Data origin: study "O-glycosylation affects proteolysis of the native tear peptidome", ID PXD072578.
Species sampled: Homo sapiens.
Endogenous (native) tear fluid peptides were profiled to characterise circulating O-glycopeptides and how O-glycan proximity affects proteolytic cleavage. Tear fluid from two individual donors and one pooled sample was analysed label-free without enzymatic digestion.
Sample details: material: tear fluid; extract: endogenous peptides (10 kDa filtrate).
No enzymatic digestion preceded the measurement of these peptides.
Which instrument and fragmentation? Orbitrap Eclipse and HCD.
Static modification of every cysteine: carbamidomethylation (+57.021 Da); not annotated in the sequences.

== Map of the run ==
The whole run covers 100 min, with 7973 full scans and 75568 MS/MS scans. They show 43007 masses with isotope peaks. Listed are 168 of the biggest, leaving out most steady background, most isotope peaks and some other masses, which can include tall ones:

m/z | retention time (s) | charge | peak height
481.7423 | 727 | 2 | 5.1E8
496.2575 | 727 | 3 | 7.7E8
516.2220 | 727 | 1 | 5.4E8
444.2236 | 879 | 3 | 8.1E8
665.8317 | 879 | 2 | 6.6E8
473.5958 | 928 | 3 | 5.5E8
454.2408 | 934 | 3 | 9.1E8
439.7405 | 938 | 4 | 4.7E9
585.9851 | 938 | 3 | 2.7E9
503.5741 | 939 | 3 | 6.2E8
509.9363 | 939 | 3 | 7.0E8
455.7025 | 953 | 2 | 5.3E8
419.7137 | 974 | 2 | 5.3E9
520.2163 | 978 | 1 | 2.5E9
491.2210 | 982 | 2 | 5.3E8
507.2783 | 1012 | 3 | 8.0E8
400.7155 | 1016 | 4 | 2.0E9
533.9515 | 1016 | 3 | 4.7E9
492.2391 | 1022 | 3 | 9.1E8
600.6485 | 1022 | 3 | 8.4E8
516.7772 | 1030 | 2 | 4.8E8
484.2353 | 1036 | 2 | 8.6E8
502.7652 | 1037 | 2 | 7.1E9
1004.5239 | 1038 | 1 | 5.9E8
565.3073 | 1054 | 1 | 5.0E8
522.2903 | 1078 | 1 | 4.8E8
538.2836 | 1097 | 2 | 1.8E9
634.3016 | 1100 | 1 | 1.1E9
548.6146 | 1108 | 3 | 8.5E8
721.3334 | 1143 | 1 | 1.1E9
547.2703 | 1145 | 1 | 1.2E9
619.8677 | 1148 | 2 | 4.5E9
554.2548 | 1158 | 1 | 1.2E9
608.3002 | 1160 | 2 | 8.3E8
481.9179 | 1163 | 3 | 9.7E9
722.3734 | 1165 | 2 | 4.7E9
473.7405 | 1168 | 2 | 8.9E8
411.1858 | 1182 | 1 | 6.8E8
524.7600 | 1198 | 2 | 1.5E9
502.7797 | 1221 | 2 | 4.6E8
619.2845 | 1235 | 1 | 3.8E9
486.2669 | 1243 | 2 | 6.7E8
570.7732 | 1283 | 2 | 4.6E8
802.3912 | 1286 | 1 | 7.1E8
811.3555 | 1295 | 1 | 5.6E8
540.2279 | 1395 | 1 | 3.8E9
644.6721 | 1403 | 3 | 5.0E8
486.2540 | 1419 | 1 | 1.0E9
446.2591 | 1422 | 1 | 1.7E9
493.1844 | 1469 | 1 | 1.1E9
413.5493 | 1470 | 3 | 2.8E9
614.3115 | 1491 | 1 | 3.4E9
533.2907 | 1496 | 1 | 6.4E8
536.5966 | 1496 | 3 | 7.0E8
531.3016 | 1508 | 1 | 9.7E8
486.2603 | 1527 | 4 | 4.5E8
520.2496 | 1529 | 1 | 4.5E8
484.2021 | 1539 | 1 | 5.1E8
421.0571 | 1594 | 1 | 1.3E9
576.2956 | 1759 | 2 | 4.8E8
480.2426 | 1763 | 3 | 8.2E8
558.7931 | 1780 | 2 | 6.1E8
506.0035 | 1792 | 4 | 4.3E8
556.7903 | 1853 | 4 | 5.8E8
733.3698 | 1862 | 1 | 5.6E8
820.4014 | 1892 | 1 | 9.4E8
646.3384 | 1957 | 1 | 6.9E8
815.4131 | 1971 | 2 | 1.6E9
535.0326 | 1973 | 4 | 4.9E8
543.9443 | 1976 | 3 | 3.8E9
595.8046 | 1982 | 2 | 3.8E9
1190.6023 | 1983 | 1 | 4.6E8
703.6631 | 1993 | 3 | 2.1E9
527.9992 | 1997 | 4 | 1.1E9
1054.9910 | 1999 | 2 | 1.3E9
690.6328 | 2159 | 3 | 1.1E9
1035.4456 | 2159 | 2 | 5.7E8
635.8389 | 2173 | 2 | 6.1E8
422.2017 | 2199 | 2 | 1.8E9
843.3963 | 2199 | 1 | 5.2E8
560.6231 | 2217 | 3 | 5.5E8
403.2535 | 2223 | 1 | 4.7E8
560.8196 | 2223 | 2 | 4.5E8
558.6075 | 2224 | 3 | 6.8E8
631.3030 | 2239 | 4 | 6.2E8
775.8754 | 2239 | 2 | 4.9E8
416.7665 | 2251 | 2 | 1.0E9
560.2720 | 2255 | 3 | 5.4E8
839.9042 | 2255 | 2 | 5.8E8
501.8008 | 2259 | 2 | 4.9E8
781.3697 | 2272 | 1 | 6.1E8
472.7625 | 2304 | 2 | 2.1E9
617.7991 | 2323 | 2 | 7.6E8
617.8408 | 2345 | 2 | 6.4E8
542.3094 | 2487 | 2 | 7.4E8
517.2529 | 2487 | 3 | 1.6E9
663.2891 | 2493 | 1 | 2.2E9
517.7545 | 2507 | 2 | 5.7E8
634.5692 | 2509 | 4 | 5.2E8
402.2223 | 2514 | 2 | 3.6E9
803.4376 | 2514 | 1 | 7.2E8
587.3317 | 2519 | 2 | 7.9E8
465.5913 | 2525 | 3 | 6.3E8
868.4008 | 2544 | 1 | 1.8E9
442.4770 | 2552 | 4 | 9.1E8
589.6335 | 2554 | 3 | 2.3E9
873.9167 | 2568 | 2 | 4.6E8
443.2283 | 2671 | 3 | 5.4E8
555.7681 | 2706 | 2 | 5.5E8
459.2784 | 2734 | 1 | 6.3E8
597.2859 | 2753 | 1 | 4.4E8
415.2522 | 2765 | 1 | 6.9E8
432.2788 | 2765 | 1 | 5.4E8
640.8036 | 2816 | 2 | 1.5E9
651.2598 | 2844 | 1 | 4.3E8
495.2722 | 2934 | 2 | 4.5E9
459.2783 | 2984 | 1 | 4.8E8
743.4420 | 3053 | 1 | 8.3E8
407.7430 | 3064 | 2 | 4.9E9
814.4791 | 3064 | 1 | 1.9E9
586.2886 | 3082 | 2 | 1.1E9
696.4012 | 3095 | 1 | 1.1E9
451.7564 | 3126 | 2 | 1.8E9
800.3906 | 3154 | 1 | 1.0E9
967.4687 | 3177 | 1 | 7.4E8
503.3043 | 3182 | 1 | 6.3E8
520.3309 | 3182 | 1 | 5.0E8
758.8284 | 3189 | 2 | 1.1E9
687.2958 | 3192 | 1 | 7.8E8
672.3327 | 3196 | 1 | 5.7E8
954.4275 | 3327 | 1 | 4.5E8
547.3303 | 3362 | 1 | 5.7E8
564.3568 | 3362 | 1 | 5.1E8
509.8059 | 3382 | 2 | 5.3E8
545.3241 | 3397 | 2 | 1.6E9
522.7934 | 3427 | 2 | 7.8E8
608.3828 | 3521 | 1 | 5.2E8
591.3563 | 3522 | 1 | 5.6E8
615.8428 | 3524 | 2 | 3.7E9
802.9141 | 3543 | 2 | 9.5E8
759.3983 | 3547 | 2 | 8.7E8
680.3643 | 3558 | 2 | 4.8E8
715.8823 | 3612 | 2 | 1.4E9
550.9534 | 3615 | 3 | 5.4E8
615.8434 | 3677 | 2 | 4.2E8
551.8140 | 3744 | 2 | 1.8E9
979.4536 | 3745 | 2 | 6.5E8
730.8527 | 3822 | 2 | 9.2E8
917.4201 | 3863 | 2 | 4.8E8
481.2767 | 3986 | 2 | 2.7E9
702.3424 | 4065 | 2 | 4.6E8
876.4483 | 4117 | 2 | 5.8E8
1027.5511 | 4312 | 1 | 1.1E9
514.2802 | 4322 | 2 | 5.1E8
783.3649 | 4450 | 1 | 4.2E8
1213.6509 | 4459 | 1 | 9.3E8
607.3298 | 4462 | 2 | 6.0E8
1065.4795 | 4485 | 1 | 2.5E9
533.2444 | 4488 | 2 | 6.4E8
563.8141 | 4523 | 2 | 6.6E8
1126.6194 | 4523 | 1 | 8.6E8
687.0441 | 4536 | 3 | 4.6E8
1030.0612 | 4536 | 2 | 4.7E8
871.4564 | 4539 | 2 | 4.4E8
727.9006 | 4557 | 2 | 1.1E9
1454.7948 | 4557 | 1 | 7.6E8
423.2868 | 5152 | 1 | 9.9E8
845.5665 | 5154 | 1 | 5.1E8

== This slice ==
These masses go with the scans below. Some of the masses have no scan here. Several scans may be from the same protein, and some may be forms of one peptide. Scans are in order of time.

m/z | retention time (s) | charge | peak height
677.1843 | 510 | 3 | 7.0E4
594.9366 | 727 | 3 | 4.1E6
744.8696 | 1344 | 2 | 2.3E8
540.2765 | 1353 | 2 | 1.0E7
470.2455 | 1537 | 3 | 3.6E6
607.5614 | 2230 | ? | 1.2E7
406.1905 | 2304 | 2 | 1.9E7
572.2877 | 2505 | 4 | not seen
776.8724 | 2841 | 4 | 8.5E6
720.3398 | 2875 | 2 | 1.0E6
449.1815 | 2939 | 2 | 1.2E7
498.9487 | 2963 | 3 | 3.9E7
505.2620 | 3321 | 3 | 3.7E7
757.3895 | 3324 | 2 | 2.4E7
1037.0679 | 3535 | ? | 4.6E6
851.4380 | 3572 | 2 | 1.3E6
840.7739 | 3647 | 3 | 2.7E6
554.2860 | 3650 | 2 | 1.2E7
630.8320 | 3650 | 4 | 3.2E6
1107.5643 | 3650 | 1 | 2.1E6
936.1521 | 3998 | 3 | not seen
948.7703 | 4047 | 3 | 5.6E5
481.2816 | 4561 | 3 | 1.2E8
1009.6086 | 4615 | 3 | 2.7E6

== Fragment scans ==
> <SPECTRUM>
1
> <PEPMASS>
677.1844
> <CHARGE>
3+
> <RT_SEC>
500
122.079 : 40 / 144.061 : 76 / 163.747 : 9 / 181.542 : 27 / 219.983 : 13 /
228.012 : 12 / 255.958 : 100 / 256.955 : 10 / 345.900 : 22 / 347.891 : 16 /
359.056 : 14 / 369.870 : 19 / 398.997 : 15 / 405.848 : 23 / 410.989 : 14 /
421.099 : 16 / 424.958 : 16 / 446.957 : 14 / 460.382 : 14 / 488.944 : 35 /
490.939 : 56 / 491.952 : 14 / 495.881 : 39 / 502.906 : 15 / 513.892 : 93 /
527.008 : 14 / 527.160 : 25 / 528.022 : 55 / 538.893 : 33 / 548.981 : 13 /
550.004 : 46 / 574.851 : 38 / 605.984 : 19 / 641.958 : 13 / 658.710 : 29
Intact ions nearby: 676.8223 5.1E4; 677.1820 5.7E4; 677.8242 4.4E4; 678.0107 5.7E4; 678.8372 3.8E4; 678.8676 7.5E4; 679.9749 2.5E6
Annotated peaks: no assignments
Peptide matches: unidentified

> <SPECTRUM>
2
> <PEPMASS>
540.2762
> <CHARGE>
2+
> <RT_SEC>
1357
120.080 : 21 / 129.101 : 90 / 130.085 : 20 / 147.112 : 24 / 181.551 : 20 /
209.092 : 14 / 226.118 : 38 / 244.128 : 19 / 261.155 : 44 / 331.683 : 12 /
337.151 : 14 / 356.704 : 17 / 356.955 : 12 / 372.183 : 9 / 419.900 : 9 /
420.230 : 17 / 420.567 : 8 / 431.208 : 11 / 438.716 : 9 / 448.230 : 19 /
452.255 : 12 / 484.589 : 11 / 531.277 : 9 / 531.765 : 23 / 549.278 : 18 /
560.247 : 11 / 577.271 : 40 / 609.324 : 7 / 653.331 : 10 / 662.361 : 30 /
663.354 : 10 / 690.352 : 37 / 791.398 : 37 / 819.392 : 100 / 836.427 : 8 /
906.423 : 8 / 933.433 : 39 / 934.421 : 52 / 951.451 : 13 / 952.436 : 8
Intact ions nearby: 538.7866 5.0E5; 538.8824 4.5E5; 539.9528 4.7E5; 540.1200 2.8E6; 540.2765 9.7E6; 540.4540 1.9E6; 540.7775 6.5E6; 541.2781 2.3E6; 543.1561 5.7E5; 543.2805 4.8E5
Annotated peaks: 120.080 -> immonium F, 129.101 -> y1-H2O, 130.085 -> y1-NH3, 147.112 -> y1, 244.128 -> y2-NH3, 261.155 -> y2, 372.183 -> y3-H2O, 420.230 -> a4, 431.208 -> b4-NH3, 448.230 -> b4, 531.277 -> prec-H2O^2, 531.765 -> prec-NH3^2, 549.278 -> a5, 560.247 -> b5-NH3, 577.271 -> b5, 662.361 -> a6, 690.352 -> b6, 791.398 -> a7, 819.392 -> b7, 933.433 -> b8
Peptide matches: {"SGFREIENK": "90%"}

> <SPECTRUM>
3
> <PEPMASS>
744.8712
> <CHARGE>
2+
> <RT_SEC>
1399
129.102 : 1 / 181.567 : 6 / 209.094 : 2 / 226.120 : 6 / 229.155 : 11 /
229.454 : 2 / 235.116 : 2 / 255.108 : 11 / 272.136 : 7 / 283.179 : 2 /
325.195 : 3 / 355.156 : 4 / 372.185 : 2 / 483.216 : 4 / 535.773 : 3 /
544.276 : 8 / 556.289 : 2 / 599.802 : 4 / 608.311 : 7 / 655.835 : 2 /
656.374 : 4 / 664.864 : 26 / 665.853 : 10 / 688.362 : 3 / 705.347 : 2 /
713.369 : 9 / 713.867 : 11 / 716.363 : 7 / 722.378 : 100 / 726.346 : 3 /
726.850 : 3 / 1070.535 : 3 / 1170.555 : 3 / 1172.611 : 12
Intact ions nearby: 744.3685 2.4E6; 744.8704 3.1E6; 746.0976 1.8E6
Annotated peaks: no assignments
Peptide matches: unidentified

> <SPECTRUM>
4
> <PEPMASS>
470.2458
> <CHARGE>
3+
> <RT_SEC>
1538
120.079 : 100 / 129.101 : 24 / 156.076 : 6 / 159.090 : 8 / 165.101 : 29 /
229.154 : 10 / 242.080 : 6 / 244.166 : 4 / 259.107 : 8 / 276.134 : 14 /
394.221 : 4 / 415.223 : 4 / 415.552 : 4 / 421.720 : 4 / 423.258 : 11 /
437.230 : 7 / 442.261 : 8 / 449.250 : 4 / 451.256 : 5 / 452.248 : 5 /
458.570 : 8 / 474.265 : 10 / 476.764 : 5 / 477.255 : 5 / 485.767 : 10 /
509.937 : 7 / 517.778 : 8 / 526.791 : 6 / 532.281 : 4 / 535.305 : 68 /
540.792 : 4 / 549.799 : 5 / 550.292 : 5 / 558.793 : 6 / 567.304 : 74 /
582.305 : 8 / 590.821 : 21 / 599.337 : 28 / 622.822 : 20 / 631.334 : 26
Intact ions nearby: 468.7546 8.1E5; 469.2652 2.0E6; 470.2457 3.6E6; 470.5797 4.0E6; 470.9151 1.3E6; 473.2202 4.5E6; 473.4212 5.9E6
Annotated peaks: no assignments
Peptide matches: no confident match

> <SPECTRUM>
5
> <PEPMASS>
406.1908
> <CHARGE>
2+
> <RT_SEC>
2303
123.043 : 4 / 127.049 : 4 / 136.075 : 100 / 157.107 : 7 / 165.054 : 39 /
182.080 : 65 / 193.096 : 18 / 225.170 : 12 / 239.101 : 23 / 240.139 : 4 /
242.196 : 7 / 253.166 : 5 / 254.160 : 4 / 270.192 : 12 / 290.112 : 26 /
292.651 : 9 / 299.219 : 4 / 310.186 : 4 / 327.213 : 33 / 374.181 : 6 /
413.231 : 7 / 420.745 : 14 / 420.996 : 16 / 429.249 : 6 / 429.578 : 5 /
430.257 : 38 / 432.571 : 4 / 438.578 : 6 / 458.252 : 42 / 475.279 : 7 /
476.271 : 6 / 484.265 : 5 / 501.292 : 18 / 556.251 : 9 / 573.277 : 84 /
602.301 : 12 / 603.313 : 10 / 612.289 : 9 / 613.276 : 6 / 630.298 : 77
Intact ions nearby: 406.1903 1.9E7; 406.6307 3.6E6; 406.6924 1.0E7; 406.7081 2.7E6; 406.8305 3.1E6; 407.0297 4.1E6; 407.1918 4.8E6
Annotated peaks: no assignments
Peptide matches: unknown

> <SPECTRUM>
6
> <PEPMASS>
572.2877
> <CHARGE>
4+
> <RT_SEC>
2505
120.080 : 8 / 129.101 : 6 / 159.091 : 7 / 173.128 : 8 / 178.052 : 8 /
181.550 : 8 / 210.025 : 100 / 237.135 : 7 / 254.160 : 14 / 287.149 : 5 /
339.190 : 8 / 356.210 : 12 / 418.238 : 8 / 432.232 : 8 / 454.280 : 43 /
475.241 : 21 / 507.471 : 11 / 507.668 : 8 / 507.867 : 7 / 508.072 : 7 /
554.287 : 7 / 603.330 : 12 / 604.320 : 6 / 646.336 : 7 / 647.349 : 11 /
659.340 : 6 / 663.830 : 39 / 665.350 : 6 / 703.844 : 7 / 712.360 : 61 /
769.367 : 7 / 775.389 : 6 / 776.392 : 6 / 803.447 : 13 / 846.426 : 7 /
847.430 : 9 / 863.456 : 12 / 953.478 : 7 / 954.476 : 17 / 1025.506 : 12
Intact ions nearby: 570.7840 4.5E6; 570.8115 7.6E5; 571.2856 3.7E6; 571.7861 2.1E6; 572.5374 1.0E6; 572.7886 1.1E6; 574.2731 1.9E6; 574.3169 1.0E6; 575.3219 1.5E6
Annotated peaks: 120.080 -> immonium F, 159.091 -> immonium W, 339.190 -> b7^2, 432.232 -> b8^2, 475.241 -> y12^3, 604.320 -> y6-H2O, 663.830 -> y11^2, 703.844 -> y12-NH3^2, 712.360 -> y12^2, 846.426 -> b8-NH3, 863.456 -> b8, 954.476 -> b17^2
Peptide matches: {"KLHGGSPWPPCQYRATAGFR": "60%", "another sequence or form": "40%"}
Protein: Angiogenin (ANG, P03950), if the peptide is right

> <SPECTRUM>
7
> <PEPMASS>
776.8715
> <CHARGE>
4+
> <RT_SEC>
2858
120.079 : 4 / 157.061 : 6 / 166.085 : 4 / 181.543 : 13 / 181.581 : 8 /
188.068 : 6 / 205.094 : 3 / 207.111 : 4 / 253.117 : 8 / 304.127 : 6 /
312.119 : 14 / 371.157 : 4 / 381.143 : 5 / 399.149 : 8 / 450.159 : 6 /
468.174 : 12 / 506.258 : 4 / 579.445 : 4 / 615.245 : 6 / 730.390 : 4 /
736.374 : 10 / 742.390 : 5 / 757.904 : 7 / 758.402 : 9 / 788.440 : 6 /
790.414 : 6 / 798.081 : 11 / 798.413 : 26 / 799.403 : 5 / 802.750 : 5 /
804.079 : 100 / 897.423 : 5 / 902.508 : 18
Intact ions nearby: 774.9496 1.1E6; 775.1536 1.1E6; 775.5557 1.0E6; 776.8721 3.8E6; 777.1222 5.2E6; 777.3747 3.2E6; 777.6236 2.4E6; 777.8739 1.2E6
Annotated peaks: no assignments
Peptide matches: none found

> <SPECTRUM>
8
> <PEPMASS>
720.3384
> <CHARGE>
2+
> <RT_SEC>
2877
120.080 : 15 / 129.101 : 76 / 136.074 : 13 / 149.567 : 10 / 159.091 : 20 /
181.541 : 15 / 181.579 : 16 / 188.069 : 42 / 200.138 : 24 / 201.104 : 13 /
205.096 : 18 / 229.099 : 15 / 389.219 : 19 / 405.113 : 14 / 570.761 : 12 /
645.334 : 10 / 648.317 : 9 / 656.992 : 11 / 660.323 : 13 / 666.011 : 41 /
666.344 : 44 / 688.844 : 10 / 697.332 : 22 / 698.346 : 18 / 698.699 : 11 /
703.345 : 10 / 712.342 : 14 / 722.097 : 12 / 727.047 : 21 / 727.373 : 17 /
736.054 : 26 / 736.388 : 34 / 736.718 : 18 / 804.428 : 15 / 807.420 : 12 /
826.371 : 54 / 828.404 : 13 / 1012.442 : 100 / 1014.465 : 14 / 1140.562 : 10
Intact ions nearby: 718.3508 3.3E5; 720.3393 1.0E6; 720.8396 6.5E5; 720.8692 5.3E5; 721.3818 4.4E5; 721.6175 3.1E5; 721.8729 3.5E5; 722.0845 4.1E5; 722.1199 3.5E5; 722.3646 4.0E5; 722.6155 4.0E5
Annotated peaks: no assignments
Peptide matches: no peptide assigned

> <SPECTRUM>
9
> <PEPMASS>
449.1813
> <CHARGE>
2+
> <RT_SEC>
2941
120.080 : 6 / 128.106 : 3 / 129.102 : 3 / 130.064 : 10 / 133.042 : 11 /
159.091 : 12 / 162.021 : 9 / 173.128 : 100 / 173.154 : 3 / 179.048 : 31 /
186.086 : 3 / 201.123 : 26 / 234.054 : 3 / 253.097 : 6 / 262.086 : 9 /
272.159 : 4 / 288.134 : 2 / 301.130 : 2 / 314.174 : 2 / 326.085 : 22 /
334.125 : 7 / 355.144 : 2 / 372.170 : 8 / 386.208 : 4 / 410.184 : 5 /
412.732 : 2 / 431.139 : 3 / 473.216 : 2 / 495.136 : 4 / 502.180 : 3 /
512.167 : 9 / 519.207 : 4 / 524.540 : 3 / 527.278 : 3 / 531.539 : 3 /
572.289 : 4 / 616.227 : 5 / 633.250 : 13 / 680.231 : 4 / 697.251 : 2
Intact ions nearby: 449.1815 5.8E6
Annotated peaks: no assignments
Peptide matches: none found

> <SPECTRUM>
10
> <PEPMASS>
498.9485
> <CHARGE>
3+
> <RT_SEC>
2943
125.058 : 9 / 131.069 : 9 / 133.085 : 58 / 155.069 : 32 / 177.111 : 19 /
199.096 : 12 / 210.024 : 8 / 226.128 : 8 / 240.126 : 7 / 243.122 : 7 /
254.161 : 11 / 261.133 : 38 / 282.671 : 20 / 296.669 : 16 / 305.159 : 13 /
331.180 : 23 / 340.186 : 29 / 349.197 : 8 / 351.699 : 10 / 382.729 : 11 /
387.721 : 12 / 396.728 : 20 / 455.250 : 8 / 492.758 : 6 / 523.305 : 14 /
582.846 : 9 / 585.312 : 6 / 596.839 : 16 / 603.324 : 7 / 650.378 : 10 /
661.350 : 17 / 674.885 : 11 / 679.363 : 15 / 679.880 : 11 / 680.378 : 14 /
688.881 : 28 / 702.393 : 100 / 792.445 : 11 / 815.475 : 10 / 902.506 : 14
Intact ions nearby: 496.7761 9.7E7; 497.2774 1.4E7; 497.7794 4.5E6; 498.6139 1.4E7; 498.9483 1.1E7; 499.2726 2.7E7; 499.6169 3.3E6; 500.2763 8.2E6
Annotated peaks: no assignments
Peptide matches: unknown
Several fragments fit a peptide of similar m/z: GHRQLSLPRFPSV (3+), giving 679.363 -> b6, 702.393 -> y6, 792.445 -> b7, 815.475 -> y7, 902.506 -> y8

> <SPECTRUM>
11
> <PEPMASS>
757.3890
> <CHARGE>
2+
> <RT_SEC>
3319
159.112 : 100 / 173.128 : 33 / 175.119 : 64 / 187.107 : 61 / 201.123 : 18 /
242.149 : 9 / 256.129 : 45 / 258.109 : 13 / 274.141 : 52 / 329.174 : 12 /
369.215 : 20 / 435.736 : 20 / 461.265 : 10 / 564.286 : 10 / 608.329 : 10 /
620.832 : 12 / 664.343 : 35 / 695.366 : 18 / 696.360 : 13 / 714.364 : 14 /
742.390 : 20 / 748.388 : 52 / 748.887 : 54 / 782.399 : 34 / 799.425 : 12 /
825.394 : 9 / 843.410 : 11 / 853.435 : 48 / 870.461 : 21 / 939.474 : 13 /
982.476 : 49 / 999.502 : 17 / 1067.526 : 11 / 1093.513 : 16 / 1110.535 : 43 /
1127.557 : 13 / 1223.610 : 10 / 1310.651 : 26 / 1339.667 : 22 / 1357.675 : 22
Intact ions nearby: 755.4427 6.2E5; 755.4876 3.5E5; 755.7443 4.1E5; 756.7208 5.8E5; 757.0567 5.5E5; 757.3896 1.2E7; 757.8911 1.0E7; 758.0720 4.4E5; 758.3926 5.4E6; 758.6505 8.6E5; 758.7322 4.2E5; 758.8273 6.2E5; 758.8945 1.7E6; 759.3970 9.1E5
Annotated peaks: 187.107 -> y2, 256.129 -> b3-H2O, 274.141 -> b3, 369.215 -> b4-H2O, 748.388 -> prec-H2O^2, 748.887 -> prec-NH3^2, 870.461 -> b8, 1127.557 -> b10
Peptide matches: {"ATTICLLPPCISPA": "90%"}
Protein: AF4/FMR2 family member 2 (AFF2, P51816)

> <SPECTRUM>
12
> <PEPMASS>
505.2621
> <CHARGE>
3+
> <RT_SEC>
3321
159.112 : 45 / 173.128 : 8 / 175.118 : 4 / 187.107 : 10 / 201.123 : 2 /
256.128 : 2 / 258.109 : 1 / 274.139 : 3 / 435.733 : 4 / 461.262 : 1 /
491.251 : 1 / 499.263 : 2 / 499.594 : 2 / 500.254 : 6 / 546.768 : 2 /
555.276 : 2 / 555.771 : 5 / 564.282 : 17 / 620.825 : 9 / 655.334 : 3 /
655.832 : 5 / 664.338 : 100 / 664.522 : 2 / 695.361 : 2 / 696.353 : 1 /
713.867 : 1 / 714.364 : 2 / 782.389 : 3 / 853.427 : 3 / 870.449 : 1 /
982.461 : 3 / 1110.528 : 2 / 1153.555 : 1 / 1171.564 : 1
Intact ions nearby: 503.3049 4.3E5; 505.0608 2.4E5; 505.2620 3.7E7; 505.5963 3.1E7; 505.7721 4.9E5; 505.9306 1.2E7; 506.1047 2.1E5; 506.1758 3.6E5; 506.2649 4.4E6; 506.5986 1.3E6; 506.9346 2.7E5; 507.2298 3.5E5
Annotated peaks: 159.112 -> a2, 187.107 -> b2, 256.128 -> b3-H2O, 274.139 -> b3, 499.263 -> prec-H2O^3, 499.594 -> prec-NH3^3, 620.825 -> y11^2, 655.334 -> b7, 655.832 -> y12-NH3^2, 664.338 -> y12^2, 713.867 -> y13^2, 714.364 -> y13^2 13C
Peptide matches: {"SVSQPGVRPACVEK": "85%", "another sequence or form": "15%"}

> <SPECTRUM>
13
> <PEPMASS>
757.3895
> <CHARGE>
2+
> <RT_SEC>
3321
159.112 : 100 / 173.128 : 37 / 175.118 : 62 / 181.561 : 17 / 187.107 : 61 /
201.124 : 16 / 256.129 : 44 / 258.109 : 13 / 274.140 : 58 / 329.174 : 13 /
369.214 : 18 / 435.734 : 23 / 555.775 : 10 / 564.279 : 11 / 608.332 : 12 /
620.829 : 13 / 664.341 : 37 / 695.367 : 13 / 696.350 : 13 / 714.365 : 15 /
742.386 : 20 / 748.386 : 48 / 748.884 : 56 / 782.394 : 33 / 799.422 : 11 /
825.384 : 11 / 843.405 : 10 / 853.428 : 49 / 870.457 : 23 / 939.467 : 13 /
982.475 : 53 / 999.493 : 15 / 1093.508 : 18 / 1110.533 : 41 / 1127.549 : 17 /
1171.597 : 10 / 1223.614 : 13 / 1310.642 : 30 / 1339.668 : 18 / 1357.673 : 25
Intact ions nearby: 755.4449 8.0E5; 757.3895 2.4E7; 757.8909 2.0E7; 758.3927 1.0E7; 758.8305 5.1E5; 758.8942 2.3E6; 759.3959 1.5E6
The same precursor as scan 11 and at about the same time. The peaks in common include scan 11's b3, b10 and y2.
Annotated peaks: 187.107 -> y2, 256.129 -> b3-H2O, 274.140 -> b3, 369.214 -> b4-H2O, 748.386 -> prec-H2O^2, 748.884 -> prec-NH3^2, 1127.549 -> b10
Peptide matches: {"ATTICLLPPCISPA": "60%", "another sequence or form": "40%"}
Protein: AF4/FMR2 family member 2 (AFF2, P51816), if the peptide is right

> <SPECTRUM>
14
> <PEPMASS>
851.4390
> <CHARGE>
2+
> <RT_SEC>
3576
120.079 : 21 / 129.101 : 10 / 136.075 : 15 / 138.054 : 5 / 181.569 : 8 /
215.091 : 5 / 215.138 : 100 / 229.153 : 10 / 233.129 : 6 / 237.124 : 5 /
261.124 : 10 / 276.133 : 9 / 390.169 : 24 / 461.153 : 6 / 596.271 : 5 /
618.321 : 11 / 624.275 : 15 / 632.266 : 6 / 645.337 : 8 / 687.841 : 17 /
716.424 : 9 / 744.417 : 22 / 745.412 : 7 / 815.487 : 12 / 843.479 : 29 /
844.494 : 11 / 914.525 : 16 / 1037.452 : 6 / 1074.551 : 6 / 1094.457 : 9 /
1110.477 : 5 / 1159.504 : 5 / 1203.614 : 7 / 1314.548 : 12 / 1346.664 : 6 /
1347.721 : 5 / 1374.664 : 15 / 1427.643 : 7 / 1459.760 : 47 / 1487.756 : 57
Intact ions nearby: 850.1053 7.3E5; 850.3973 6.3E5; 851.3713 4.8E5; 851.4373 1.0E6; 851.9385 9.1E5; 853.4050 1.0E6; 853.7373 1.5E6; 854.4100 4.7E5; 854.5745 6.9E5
Annotated peaks: 120.079 -> immonium F, 215.138 -> y2, 276.133 -> b3, 645.337 -> b6, 687.841 -> b13^2, 716.424 -> a7, 744.417 -> b7, 815.487 -> a8, 843.479 -> b8, 914.525 -> b9, 1074.551 -> b10, 1203.614 -> b11, 1346.664 -> a13, 1374.664 -> b13, 1459.760 -> a14, 1487.756 -> b14
Peptide matches: {"AGFRNVVVACENGLPV": "99%"}
Protein: Angiogenin (ANG, P03950)

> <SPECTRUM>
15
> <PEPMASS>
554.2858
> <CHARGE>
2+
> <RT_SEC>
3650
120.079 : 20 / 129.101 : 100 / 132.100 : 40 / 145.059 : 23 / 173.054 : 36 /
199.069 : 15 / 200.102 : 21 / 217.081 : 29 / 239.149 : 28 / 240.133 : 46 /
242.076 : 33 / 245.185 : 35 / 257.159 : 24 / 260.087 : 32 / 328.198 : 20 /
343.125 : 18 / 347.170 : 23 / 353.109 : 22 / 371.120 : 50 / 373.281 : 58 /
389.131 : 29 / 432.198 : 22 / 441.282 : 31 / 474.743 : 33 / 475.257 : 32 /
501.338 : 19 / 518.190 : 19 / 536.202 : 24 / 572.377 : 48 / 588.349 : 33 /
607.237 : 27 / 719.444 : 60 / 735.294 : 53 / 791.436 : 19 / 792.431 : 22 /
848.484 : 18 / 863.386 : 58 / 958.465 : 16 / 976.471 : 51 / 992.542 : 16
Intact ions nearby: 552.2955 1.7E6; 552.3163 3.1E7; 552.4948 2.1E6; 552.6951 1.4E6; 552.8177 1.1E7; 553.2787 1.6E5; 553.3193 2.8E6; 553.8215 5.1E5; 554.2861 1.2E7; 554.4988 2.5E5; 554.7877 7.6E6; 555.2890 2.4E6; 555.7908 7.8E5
Annotated peaks: 120.079 -> immonium F, 129.101 -> y1-H2O, 145.059 -> a2, 173.054 -> b2, 242.076 -> b3-H2O, 260.087 -> b3, 328.198 -> y3-H2O, 371.120 -> b4-H2O, 389.131 -> b4, 441.282 -> y4-H2O, 518.190 -> b5-H2O, 536.202 -> b5, 572.377 -> y5, 719.444 -> y6, 848.484 -> y7, 992.542 -> y9
Peptide matches: {"DGSEFLLQAK": "90%"}

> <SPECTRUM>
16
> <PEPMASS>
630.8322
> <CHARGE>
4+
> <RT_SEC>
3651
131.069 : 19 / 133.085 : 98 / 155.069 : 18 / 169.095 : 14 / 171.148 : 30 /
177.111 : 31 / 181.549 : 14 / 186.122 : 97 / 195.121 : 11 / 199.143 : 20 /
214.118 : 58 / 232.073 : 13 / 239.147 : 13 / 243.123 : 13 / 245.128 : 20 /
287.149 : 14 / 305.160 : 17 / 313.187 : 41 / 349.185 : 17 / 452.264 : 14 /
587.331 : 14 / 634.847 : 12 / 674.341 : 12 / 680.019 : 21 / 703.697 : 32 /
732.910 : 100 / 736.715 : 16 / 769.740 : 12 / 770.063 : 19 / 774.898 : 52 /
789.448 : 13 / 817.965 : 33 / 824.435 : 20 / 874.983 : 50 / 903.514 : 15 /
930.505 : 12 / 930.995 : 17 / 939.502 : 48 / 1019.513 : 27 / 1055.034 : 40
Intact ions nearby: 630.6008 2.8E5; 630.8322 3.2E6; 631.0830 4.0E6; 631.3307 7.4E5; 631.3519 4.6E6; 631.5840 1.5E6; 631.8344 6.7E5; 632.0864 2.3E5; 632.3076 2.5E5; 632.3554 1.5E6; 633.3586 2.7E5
Annotated peaks: 171.148 -> VV-CO internal, 186.122 -> a2, 199.143 -> VV internal, 214.118 -> b2, 232.073 -> AC internal, 313.187 -> b3, 452.264 -> y7^2, 634.847 -> y10^2, 680.019 -> y17^3, 703.697 -> y18^3, 732.910 -> y12^2, 736.715 -> y19^3, 769.740 -> y20^3, 789.448 -> y13^2, 817.965 -> y14^2, 874.983 -> y15^2, 903.514 -> y7, 930.505 -> y16-H2O^2, 930.995 -> y16-NH3^2, 939.502 -> y16^2, 1019.513 -> y17^2, 1055.034 -> y18^2
Peptide matches: {"NVVVACENGLPVHLDQSIFRRP": "99%"}
Protein: Angiogenin (ANG, P03950)

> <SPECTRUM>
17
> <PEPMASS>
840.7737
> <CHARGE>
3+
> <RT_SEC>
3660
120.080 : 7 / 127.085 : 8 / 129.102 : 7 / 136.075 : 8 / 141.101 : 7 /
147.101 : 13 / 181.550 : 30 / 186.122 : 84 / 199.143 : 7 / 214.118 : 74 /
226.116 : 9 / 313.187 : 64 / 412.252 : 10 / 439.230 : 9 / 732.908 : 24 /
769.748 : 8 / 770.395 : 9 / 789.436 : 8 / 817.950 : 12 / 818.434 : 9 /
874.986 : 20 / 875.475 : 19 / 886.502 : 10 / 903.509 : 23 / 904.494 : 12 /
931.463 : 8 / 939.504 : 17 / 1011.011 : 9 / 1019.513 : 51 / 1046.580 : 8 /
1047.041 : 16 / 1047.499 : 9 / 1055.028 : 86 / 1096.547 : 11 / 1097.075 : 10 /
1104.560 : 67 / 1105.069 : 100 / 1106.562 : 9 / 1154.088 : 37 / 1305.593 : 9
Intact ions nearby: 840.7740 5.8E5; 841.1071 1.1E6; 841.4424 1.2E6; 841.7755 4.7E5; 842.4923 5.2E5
Same neutral mass as scan 16, at another charge and at about the same time. The peaks in common include scan 16's y7, y12^2, y13^2, y14^2, y15^2, y16^2, y17^2 and y18^2.
Annotated peaks: 120.080 -> immonium F, 186.122 -> a2, 199.143 -> VV internal, 214.118 -> b2, 313.187 -> b3, 412.252 -> b4, 732.908 -> y12^2, 789.436 -> y13^2, 817.950 -> y14^2, 874.986 -> y15^2, 886.502 -> y7-NH3, 903.509 -> y7, 939.504 -> y16^2, 1011.011 -> y17-NH3^2, 1019.513 -> y17^2, 1047.041 -> b19^2, 1055.028 -> y18^2, 1104.560 -> y19^2, 1105.069 -> y19^2 13C, 1154.088 -> y20^2
Peptide matches: {"NVVVACENGLPVHLDQSIFRRP": "99%"}
Protein: Angiogenin (ANG, P03950)

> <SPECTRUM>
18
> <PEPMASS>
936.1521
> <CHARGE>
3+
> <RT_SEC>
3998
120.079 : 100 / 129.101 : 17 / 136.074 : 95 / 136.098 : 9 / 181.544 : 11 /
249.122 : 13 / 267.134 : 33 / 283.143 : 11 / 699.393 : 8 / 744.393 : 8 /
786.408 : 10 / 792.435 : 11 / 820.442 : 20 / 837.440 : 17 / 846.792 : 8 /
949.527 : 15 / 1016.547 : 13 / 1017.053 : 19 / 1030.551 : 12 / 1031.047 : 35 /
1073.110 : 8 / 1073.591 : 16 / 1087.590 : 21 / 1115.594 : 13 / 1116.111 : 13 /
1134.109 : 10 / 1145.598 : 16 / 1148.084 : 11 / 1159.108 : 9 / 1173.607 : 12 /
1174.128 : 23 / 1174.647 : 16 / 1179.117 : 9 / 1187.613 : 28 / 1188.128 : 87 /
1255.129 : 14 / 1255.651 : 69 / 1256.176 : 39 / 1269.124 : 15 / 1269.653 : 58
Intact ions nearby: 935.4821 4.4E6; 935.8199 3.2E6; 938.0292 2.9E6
Annotated peaks: no assignments
Peptide matches: no peptide assigned

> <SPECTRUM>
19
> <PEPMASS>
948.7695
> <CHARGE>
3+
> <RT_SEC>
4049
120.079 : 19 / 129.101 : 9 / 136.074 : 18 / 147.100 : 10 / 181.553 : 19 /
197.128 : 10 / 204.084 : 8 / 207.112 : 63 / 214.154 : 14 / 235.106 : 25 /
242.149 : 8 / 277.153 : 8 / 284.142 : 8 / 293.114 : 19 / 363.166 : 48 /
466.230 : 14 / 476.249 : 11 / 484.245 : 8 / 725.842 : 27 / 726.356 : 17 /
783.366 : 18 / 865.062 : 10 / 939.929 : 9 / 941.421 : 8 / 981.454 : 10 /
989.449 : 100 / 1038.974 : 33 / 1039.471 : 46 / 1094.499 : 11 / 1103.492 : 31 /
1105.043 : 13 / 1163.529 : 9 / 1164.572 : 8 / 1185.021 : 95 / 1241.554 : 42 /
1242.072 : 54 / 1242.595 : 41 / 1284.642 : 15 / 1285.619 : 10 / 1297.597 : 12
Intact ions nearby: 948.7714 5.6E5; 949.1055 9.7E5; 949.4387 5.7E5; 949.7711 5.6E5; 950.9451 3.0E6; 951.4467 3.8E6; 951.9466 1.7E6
Annotated peaks: 120.079 -> immonium F, 136.074 -> immonium Y, 197.128 -> VP internal, 207.112 -> a2, 214.154 -> QI-CO internal, 235.106 -> b2, 242.149 -> QI internal, 277.153 -> IY internal, 363.166 -> b3, 476.249 -> b4, 725.842 -> y12^2, 783.366 -> y13^2, 941.421 -> b15^2, 989.449 -> y16^2, 1038.974 -> y17^2, 1039.471 -> b17-NH3^2, 1094.499 -> y18-H2O^2, 1103.492 -> y18^2, 1163.529 -> y10, 1185.021 -> y19^2, 1241.554 -> y20^2
Peptide matches: {"SFQIYEVPWEDRMSLVNSRCQEA": "90%"}
Protein: Cystatin-SA (CST2, P09228)

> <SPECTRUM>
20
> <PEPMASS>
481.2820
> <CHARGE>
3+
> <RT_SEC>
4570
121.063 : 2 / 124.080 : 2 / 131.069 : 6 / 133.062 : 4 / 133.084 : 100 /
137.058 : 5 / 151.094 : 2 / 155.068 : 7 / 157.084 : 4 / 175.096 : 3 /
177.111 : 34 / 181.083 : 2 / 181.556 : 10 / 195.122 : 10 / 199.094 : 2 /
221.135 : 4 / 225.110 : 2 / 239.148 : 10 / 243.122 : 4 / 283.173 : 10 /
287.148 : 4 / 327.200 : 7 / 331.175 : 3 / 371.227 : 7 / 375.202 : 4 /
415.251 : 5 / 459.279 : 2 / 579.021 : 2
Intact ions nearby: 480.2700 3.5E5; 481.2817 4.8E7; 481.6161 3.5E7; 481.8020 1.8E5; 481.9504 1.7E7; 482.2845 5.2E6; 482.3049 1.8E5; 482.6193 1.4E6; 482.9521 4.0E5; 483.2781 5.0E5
Annotated peaks: no assignments
Peptide matches: unknown

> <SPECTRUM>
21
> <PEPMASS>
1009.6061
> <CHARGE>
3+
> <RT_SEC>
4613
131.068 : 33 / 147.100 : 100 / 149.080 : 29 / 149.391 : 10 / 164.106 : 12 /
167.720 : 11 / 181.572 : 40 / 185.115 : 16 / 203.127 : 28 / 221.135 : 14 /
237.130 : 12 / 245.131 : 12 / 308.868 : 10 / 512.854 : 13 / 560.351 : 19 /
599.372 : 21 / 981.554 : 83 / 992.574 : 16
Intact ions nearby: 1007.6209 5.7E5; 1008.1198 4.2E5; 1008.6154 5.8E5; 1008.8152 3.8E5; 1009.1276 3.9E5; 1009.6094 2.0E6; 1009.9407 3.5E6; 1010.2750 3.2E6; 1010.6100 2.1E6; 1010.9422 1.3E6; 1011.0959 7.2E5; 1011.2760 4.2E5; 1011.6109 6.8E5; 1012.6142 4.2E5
Annotated peaks: no assignments
Peptide matches: none found

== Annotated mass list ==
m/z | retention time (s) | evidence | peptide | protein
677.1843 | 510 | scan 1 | unlabelled | -
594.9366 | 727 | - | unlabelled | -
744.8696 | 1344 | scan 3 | unlabelled | -
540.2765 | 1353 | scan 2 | SGFREIENK | -
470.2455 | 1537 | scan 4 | unlabelled | -
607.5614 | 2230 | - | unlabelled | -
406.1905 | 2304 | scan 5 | unlabelled | -
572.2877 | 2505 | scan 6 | KLHGGSPWPPCQYRATAGFR (uncertain) | ANG, if the peptide is right
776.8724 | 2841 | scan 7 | unlabelled | -
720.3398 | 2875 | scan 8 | unlabelled | -
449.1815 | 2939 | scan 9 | unlabelled | -
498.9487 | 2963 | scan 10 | unlabelled | -
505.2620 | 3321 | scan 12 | SVSQPGVRPACVEK | -
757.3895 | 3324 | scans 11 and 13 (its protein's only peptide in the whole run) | ATTICLLPPCISPA | AFF2 (rests on one peptide)
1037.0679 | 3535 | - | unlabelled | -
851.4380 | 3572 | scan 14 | AGFRNVVVACENGLPV | ANG
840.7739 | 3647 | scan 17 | NVVVACENGLPVHLDQSIFRRP | ANG
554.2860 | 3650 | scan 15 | DGSEFLLQAK | -
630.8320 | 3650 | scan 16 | NVVVACENGLPVHLDQSIFRRP | ANG
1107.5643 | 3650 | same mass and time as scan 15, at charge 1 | DGSEFLLQAK | -
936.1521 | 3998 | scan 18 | unlabelled | -
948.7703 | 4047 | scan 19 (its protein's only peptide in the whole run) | SFQIYEVPWEDRMSLVNSRCQEA | CST2 (rests on one peptide)
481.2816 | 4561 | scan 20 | probably an ethoxylated polymer, in a series 44.026 Da apart in neutral mass | -
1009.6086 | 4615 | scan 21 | unlabelled | -

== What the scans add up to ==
- Scans 14, 16 and 17: 2 peptides of Angiogenin (ANG, P03950). These scans cover residues 122-147 of its 147 residues. Scan 6 may belong here too.